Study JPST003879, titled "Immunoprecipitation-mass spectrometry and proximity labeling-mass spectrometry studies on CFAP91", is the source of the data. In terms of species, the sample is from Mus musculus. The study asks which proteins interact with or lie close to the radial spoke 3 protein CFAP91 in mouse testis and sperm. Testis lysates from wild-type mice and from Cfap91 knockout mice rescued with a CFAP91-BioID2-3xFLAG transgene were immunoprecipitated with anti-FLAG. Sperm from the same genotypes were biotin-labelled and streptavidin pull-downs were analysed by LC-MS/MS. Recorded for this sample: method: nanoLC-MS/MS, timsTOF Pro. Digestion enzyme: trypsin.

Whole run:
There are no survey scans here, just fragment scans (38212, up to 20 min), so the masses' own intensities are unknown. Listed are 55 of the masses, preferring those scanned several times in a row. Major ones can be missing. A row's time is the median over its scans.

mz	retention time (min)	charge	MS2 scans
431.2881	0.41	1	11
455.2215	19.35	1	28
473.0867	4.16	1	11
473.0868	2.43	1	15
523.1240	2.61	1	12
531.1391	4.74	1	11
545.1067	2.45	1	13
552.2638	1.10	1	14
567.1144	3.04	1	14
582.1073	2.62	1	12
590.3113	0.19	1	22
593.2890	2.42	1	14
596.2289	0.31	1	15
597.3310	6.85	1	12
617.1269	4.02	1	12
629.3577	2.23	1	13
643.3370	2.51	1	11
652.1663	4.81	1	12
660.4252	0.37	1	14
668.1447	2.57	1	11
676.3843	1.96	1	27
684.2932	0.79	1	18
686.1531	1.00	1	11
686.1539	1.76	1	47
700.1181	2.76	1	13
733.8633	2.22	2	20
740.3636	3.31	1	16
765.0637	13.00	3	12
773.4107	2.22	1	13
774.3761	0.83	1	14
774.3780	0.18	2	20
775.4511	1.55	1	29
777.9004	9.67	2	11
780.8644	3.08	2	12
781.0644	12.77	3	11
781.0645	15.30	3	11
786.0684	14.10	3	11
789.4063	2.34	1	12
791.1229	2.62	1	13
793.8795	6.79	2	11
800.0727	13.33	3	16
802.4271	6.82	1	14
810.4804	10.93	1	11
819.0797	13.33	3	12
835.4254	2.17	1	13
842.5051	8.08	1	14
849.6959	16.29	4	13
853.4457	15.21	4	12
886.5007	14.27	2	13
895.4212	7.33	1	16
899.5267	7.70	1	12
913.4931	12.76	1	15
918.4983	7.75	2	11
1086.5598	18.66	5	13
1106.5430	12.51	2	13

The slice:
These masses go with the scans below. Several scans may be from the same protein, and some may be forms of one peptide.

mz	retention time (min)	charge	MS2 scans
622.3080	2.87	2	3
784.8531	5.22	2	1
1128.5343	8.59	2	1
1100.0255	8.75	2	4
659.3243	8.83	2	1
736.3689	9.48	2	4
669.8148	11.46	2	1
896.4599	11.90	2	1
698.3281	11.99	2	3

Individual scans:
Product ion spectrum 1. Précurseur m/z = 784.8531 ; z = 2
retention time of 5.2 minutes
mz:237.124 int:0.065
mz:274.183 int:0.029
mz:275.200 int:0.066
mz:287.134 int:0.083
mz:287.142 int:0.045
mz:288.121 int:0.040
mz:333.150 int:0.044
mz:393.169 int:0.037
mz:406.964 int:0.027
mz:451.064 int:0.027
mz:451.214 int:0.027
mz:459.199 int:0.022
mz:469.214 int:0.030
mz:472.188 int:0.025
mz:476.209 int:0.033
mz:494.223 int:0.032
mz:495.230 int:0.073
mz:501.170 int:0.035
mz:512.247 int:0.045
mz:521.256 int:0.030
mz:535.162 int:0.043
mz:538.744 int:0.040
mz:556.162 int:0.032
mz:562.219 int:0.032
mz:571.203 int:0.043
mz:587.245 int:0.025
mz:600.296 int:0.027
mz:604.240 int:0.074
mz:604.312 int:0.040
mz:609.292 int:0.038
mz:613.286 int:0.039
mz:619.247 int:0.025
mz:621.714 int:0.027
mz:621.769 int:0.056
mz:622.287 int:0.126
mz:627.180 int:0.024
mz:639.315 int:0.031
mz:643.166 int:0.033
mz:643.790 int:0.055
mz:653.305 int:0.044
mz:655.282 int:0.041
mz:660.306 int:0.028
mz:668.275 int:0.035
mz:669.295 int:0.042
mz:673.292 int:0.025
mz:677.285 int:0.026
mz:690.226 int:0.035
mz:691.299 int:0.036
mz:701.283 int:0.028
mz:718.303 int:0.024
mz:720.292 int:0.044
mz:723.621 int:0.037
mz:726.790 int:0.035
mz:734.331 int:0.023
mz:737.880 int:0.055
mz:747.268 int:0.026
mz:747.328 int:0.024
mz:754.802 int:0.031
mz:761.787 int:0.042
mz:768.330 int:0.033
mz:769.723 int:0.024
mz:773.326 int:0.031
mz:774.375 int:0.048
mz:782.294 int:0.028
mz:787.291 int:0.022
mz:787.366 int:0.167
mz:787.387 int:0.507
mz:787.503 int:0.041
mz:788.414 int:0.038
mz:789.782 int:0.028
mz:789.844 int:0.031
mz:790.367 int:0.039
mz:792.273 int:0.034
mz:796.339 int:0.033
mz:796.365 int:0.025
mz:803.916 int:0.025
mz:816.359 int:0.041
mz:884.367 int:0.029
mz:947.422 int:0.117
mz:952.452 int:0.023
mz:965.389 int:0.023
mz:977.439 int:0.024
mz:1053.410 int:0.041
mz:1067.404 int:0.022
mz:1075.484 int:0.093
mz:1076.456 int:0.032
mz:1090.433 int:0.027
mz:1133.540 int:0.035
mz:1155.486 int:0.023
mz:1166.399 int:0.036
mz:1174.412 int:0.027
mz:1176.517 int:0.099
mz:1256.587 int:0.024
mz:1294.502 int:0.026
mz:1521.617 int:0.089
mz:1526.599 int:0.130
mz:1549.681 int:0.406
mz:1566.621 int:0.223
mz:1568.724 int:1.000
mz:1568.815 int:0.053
Interpreted peaks: {"a2": 237.124, "y2": 274.183, "b3": 393.169, "b4-H2O": 476.209, "b4": 494.223, "b5": 622.287, "y11-H2O^2": 643.790, "y12^2": 734.331, "y7": 787.387, "y8": 947.422, "y9": 1075.484, "y10": 1176.517}
First choice: TYQTQC(+57.02)PSAEEVR (99%)
Source protein: Dynein axonemal heavy chain 1 (Dnah1, E9Q8T7)

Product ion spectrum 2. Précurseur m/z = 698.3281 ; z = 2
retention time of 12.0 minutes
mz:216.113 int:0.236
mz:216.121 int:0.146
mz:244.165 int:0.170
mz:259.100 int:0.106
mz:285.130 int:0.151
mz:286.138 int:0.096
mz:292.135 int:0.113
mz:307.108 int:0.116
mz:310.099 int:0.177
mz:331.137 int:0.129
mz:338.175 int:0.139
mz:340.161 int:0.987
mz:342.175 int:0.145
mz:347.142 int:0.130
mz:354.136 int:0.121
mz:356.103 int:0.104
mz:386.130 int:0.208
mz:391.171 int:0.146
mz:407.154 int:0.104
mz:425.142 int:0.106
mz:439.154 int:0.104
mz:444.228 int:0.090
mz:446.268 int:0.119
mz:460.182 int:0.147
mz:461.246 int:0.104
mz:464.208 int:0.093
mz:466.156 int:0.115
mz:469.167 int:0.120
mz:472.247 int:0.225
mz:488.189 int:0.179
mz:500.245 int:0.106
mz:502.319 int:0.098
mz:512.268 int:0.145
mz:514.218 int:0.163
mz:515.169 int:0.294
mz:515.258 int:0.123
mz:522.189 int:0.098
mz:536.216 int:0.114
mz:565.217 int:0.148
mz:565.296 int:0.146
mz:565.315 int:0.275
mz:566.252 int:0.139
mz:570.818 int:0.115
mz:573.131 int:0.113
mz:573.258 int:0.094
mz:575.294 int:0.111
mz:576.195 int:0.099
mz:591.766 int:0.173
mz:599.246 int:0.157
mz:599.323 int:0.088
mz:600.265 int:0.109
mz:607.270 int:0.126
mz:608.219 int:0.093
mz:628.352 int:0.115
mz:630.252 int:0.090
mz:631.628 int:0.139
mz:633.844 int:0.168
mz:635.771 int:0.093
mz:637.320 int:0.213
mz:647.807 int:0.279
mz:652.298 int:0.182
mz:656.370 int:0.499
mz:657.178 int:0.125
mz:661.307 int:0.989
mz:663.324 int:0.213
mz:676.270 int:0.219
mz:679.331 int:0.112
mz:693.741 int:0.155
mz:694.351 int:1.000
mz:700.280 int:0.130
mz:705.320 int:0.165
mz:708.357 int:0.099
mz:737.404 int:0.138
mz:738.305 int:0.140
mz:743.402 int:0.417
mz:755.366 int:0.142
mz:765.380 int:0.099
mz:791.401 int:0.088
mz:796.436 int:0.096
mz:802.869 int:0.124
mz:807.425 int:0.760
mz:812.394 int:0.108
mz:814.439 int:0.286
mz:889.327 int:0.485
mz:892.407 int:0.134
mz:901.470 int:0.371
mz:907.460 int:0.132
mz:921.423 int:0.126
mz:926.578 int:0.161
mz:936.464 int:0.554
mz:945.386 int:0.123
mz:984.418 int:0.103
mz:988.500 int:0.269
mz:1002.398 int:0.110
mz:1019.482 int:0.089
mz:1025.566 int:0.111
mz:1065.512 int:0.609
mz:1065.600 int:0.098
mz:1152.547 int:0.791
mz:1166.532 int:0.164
Interpreted peaks: {"a1": 216.113, "b2": 331.137, "y2": 338.175, "b3": 460.182, "y4": 565.315, "y5": 694.351, "y6": 807.425, "y7": 936.464, "b7": 945.386, "y8": 1065.512, "y9": 1152.547}
First choice: (+57.02)-WSEEIENLYR (85%)
Source protein: Meiosis-expressed gene 1 protein (Meig1, Q61845)

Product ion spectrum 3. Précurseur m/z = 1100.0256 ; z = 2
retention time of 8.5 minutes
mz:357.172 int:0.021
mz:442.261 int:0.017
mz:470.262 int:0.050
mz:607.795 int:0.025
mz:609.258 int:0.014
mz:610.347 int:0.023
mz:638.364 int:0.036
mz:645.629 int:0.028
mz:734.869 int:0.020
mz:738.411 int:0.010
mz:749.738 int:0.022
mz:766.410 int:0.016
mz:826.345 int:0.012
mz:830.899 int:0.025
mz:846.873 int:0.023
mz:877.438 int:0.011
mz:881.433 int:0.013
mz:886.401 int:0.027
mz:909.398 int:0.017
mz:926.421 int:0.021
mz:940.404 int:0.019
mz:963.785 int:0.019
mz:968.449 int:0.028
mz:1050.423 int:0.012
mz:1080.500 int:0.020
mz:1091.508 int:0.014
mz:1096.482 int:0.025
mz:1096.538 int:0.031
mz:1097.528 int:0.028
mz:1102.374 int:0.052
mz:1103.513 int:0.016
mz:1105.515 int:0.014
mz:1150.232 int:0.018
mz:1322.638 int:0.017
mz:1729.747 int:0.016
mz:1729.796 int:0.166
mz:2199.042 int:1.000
Interpreted peaks: {"b4": 357.172, "b5": 470.262, "y11-NH3^2": 607.795, "a8": 738.411, "b8": 766.410, "y8": 877.438, "b9": 881.433, "b10": 968.449, "p-NH3^2": 1091.508, "b11": 1096.538, "y10": 1103.513, "b13": 1322.638, "y16": 1729.796, "p": 2199.042}
First choice: AVEGIPAQDSQPENTSAELSR (90%)
Source protein: TRAF-type zinc finger domain-containing protein 1 (Trafd1, Q3UDK1)

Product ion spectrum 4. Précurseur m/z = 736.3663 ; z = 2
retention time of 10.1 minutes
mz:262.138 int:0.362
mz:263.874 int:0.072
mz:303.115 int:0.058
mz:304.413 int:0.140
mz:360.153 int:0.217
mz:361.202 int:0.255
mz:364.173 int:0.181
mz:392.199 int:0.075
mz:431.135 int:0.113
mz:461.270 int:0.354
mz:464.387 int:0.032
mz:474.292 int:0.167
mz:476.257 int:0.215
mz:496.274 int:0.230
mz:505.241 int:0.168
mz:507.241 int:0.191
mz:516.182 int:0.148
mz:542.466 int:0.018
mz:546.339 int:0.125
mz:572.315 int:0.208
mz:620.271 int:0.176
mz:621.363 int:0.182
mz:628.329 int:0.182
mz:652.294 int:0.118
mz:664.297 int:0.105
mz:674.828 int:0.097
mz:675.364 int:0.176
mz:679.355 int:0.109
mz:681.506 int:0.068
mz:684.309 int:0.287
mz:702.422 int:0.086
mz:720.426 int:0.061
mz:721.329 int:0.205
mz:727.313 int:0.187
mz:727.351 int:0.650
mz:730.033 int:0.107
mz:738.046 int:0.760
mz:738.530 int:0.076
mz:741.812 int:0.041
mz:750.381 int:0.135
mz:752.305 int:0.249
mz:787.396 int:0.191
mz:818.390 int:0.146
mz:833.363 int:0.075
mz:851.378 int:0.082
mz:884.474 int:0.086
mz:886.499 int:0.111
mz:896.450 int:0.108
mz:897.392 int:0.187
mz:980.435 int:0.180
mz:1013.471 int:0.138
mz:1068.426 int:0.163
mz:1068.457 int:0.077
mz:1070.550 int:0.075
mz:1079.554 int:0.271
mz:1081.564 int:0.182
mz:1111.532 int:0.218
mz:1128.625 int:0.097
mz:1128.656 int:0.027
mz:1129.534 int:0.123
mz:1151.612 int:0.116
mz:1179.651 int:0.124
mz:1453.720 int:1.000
Interpreted peaks: {"y2": 262.138, "y3": 361.202, "y4": 474.292, "y5": 621.363, "y10^2": 628.329, "y6-H2O": 702.422, "y6": 720.426, "p-H2O^2": 727.351, "b6": 752.305, "b7-H2O": 833.363, "b7": 851.378, "b8-H2O": 980.435, "b9": 1111.532}
First choice: ESEDKYVFLVDK (99%)
Source protein: Cystatin-8 (Cst8, P32766)

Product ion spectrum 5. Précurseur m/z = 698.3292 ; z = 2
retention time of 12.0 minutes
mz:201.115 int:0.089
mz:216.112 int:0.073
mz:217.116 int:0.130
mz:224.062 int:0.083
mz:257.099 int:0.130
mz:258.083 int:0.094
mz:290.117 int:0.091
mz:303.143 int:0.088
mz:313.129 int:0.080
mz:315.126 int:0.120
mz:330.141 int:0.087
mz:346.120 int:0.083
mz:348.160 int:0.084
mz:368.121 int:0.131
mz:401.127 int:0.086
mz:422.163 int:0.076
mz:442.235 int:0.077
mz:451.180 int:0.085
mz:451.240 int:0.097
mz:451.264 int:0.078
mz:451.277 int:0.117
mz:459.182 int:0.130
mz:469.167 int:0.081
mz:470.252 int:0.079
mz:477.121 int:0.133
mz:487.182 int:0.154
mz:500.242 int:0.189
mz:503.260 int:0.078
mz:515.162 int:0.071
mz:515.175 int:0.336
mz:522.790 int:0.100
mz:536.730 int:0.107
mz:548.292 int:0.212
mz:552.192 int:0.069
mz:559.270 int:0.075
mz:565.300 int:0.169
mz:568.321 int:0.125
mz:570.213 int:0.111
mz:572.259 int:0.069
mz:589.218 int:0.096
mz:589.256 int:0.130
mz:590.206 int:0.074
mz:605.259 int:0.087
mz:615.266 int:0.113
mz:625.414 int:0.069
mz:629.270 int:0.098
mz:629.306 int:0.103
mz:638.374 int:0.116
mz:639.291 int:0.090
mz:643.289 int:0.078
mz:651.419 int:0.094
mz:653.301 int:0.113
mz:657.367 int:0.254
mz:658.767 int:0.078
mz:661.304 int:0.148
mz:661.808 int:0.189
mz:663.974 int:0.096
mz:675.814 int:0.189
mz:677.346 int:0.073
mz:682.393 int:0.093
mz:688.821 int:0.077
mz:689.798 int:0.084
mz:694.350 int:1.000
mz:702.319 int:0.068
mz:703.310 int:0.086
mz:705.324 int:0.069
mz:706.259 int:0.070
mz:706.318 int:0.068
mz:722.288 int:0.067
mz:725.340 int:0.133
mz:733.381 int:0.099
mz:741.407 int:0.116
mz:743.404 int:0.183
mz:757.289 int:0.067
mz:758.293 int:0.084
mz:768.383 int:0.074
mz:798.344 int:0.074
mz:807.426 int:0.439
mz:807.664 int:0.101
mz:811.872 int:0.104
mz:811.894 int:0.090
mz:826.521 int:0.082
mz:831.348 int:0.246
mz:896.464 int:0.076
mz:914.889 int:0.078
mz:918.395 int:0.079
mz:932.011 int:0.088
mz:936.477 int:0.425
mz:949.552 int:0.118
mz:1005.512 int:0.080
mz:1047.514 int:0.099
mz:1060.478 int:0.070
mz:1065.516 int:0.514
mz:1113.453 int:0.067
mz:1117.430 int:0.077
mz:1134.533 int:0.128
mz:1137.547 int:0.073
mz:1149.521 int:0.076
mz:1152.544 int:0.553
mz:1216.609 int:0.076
Same precursor as scan 2 and at about the same time. Shared peaks include scan 2's y5, y6, y7, y8 and y9.
Interpreted peaks: {"a1": 216.112, "a2": 303.143, "b2-H2O": 313.129, "internal-SEE": 346.120, "y3": 451.264, "y4-NH3": 548.292, "y4": 565.300, "b4": 589.218, "y5": 694.350, "b5": 702.319, "y6": 807.426, "b6": 831.348, "y7": 936.477, "y8-H2O": 1047.514, "y8": 1065.516, "y9-H2O": 1134.533, "y9": 1152.544}
First choice: (+57.02)-WSEEIENLYR (85%)
Source protein: Meiosis-expressed gene 1 protein (Meig1, Q61845)

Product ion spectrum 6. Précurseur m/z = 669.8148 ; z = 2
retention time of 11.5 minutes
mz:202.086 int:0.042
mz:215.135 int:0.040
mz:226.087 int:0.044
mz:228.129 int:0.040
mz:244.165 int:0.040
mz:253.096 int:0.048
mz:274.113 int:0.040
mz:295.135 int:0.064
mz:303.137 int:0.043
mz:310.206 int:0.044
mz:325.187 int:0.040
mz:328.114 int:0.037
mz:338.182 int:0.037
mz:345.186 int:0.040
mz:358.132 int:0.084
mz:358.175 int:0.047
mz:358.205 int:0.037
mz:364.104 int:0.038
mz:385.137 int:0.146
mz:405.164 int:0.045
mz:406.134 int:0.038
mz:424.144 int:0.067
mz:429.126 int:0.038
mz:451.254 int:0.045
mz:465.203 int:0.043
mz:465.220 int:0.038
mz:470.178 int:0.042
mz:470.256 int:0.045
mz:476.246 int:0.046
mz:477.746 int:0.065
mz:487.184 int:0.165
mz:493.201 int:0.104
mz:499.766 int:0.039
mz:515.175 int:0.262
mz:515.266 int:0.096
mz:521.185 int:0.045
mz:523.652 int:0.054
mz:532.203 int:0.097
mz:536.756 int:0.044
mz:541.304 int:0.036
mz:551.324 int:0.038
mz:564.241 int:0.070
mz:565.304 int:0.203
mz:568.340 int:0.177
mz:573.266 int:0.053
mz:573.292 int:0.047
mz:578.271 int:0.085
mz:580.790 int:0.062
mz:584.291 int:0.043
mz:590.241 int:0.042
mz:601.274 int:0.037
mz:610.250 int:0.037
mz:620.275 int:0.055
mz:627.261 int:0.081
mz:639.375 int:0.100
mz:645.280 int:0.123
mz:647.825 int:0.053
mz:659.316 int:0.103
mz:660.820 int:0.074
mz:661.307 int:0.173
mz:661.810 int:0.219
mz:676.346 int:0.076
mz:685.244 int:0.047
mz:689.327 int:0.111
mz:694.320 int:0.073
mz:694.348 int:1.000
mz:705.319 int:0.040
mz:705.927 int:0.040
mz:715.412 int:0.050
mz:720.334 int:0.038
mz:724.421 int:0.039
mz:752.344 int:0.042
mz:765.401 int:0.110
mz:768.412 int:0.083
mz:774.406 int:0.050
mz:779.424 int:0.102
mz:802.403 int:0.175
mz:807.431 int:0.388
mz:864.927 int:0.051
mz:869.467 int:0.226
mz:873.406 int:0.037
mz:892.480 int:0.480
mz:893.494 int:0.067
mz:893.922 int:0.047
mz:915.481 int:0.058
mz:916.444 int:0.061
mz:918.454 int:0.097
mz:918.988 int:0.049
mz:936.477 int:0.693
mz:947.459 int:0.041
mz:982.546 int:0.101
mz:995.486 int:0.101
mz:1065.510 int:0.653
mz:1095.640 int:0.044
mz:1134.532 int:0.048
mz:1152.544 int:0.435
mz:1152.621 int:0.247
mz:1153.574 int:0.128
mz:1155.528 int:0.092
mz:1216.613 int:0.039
Relative to scan 2, this peptide measures about 57.03 Da lighter. Shared peaks include that scan's y2, y4, y5, y6, y7, y8 and y9. Moved by the same mass: scan 2's b2 to 274.113.
Interpreted peaks: {"b2": 274.113, "y2": 338.182, "internal-IENL": 470.256, "b4": 532.203, "y4": 565.304, "b5-H2O": 627.261, "b5": 645.280, "p-H2O^2": 660.820, "p-NH3^2": 661.307, "p-NH3^2 M+1": 661.810, "y5-H2O": 676.346, "y5": 694.348, "y6": 807.431, "y7-H2O": 918.454, "y7": 936.477, "y8": 1065.510, "y9-H2O": 1134.532, "y9": 1152.544}
First choice: WSEEIENLYR (99%)
Source protein: Meiosis-expressed gene 1 protein (Meig1, Q61845)

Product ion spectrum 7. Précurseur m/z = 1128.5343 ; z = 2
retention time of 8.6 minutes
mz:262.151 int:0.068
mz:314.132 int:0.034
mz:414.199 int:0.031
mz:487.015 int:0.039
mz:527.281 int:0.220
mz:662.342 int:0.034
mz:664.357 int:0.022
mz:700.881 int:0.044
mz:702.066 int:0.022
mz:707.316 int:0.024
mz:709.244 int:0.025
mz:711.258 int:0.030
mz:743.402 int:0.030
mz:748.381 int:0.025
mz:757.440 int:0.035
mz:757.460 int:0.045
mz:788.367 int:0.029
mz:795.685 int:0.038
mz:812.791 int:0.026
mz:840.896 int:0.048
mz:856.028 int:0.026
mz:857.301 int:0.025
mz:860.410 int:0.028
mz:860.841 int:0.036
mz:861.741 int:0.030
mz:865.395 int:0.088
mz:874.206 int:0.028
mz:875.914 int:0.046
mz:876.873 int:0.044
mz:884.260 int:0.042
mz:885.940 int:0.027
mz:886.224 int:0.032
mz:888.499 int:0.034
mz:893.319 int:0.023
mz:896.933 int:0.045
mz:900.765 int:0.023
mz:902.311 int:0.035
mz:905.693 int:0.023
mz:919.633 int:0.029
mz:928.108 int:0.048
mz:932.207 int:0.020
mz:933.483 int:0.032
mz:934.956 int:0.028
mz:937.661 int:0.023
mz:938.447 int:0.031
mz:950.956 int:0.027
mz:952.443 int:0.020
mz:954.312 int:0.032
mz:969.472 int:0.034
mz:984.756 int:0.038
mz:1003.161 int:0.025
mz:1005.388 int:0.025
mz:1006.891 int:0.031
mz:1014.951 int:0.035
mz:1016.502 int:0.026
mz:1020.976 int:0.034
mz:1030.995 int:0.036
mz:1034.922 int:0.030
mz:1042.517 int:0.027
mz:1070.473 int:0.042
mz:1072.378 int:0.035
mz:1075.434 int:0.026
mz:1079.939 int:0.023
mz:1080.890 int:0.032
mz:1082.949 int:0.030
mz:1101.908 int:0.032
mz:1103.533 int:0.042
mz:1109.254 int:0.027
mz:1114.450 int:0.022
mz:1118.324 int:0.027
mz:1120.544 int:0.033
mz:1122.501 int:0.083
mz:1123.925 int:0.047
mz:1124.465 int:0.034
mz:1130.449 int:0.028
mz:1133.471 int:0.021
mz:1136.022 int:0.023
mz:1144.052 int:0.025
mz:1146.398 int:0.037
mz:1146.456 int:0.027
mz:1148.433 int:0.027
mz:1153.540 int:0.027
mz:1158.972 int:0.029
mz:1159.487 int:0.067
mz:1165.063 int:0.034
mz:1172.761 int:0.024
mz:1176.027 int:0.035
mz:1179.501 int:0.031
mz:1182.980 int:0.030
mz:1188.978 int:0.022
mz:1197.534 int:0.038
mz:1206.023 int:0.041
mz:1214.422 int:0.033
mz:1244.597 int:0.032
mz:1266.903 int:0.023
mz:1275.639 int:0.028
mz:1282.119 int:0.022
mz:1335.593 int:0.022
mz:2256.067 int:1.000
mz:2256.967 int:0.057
Interpreted peaks: {"y2": 262.151, "b4": 414.199, "b5": 527.281, "y6": 662.342, "y8-NH3": 860.410, "y16^2": 865.395, "b9": 938.447, "y10": 1103.533, "b11": 1153.540, "p": 2256.067}
First choice: (+57.02)-AVEGIPAQDSQPENTSAELSR (40%)
Source protein: TRAF-type zinc finger domain-containing protein 1 (Trafd1, Q3UDK1), if the peptide is right

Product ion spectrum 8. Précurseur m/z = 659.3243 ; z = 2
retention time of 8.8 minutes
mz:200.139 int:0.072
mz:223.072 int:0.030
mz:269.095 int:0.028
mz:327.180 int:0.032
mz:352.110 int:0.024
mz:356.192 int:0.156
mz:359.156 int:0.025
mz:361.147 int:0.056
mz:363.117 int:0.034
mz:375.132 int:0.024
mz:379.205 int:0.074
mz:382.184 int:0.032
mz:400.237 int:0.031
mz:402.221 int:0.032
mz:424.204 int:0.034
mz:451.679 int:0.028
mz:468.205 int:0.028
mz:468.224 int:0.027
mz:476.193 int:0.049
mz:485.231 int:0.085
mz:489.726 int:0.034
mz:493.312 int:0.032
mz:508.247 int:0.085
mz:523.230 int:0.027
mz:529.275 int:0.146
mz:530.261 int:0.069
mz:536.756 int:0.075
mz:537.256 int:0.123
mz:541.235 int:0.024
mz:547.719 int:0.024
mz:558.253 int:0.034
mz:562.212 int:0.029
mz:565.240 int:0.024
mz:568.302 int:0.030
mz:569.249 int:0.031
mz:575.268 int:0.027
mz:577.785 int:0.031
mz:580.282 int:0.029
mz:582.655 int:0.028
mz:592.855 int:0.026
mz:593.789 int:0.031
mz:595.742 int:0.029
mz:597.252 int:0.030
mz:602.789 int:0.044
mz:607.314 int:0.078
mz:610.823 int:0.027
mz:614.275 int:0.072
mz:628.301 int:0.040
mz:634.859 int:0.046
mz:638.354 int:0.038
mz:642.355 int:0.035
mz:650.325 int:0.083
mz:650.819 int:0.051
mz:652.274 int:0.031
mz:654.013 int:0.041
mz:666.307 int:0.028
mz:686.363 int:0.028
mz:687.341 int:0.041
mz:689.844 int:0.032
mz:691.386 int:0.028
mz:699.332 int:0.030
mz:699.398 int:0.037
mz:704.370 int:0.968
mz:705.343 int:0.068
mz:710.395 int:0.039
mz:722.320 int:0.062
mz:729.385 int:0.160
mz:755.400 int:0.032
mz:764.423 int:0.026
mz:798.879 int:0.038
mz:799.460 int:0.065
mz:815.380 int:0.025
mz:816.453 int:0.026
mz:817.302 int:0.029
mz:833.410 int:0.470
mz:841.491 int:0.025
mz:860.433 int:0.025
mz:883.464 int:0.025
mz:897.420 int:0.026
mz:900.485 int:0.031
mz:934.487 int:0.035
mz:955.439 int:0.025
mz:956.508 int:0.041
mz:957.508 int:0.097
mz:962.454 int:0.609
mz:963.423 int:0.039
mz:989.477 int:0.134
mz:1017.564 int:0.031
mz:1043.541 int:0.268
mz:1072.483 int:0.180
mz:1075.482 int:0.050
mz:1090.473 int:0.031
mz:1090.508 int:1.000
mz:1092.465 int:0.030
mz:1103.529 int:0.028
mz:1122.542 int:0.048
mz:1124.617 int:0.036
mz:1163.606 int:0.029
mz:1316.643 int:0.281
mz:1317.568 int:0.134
Interpreted peaks: {"a2": 200.139, "b3": 356.192, "y3": 379.205, "b4-NH3": 468.205, "b4": 485.231, "y4": 508.247, "y9-H2O^2": 536.756, "y10-NH3^2": 593.789, "b5-NH3": 597.252, "y5": 607.314, "b5": 614.275, "p-H2O^2": 650.325, "y6-H2O": 686.363, "y6-NH3": 687.341, "y6": 704.370, "y7": 833.410, "y8": 962.454, "y9-H2O": 1072.483, "y9": 1090.508}
First choice: (+57.02)-GLQEEPVEGFR (60%)
Source protein: Ubiquitin-conjugating enzyme E2 R1 (Cdc34, Q8CFI2), if the peptide is right

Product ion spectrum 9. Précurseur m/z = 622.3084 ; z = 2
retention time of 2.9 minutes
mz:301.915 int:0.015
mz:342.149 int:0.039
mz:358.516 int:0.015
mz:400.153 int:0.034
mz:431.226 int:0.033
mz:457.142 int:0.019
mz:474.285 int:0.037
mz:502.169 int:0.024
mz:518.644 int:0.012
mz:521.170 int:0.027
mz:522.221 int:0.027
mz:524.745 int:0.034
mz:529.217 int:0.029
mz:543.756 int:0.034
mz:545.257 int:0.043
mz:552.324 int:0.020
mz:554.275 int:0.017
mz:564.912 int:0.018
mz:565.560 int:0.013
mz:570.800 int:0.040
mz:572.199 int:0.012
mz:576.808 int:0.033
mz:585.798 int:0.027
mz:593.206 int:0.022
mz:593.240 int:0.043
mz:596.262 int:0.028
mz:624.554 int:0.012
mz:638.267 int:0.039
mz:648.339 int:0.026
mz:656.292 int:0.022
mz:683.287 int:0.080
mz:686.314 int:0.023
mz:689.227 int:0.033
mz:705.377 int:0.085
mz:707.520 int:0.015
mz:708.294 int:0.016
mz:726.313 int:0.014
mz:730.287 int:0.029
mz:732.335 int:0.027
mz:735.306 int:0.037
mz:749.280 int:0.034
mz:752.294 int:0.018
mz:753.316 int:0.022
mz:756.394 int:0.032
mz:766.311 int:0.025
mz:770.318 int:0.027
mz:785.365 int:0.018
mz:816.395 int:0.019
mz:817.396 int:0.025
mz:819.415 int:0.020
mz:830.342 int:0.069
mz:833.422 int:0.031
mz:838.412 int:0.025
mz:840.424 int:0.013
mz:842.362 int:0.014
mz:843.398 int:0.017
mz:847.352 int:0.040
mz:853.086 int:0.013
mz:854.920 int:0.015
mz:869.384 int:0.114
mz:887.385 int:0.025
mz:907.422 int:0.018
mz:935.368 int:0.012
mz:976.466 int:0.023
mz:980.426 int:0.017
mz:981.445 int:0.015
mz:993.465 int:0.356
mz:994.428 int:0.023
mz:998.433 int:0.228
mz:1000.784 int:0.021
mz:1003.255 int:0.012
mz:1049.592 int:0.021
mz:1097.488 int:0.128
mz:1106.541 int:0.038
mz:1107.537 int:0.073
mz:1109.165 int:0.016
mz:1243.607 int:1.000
Interpreted peaks: {"b6^2": 342.149, "y4": 474.285, "b4-NH3": 522.221, "y10-NH3^2": 545.257, "b5": 596.262, "y6": 648.339, "b6": 683.287, "y7": 705.377, "b7-H2O": 752.294, "b7": 770.318, "y8-NH3": 816.395, "y8": 833.422, "b8": 869.384, "b9-H2O": 980.426, "y9": 993.465, "b9": 998.433, "b10": 1097.488, "y10": 1106.541, "p": 1243.607}
First choice: HLC(+57.02)QGSSVEVK (99%)
Source protein: Cullin-9 (Cul9, Q80TT8)

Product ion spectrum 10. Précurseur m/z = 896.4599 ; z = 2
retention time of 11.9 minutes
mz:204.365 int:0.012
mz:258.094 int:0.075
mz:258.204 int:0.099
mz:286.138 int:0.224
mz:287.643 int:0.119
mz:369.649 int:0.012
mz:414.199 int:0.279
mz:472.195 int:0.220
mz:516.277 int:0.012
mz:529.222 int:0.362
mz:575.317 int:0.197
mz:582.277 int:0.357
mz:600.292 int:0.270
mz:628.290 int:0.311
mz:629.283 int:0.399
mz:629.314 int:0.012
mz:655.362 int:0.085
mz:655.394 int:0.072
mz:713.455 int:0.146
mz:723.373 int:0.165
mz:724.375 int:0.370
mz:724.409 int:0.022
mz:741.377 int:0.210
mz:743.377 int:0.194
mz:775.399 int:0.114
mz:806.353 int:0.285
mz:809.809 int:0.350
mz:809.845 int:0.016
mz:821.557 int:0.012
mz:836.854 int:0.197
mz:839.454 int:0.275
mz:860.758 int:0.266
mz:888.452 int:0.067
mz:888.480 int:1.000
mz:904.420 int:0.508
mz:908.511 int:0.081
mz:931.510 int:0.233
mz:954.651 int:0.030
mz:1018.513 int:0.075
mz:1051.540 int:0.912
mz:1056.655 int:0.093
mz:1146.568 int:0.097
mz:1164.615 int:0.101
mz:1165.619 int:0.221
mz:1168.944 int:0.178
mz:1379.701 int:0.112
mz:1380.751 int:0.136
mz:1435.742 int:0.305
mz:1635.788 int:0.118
Interpreted peaks: {"b2": 286.138, "b4": 414.199, "b5": 529.222, "y6": 575.317, "b6": 628.290, "y7-NH3": 629.314, "b7-H2O": 723.373, "b7": 741.377, "y8": 775.399, "y9": 888.480, "y10": 1051.540, "b10": 1146.568, "y11": 1164.615, "y14": 1435.742}
First choice: (+57.02)-VEAGDVIYIEANSGAVK (70%)
Source protein: RuvB-like 1 (Ruvbl1, P60122), if the peptide is right

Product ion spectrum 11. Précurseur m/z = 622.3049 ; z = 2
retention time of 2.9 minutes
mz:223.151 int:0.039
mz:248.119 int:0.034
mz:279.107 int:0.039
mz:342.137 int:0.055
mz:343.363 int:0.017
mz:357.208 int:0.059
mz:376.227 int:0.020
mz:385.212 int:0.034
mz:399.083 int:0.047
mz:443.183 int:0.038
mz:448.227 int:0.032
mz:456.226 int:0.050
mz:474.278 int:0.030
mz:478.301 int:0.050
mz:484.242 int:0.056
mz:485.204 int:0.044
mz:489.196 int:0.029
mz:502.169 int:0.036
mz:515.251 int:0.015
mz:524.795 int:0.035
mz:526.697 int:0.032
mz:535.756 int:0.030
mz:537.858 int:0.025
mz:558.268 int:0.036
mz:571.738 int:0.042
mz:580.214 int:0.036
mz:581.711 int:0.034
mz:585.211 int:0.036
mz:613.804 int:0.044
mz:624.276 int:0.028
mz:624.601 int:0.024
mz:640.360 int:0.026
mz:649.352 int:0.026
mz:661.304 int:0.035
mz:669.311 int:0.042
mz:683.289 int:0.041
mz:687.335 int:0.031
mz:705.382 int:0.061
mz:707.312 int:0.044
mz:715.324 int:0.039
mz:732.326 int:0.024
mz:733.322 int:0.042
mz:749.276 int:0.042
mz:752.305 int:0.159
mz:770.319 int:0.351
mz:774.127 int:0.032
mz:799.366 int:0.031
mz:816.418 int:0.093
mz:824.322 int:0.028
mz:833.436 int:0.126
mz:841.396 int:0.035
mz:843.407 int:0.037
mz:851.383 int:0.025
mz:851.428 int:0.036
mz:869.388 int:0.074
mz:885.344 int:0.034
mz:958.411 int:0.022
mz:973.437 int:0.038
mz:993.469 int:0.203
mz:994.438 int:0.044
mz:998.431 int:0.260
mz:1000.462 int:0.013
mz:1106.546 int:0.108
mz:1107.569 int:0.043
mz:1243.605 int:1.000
Same precursor as scan 9 and at about the same time. Recurring here: that scan's b6, b7, b8, b9, y7, y8, y9 and y10.
Interpreted peaks: {"a2": 223.151, "y3-H2O": 357.208, "b6": 683.289, "y7": 705.382, "b7-H2O": 752.305, "b7": 770.319, "y8-NH3": 816.418, "y8": 833.436, "a8": 841.396, "b8-H2O": 851.383, "b8": 869.388, "y9": 993.469, "b9": 998.431, "y10": 1106.546, "p": 1243.605}
First choice: HLC(+57.02)QGSSVEVK (99%)
Source protein: Cullin-9 (Cul9, Q80TT8)

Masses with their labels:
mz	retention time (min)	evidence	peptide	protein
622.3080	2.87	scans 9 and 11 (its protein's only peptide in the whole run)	HLC(+57.02)QGSSVEVK	Cul9 (rests on one peptide)
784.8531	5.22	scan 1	TYQTQC(+57.02)PSAEEVR	Dnah1
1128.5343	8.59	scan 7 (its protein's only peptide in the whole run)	(+57.02)-AVEGIPAQDSQPENTSAELSR (only a guess)	Trafd1, if the peptide is right (rests on one peptide)
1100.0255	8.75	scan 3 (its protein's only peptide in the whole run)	AVEGIPAQDSQPENTSAELSR	Trafd1 (rests on one peptide)
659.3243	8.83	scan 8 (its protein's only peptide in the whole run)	(+57.02)-GLQEEPVEGFR (uncertain)	Cdc34, if the peptide is right (rests on one peptide)
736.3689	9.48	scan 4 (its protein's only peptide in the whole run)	ESEDKYVFLVDK	Cst8 (rests on one peptide)
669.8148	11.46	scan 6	WSEEIENLYR	Meig1
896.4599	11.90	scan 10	(+57.02)-VEAGDVIYIEANSGAVK (uncertain)	Ruvbl1, if the peptide is right
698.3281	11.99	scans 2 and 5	(+57.02)-WSEEIENLYR	Meig1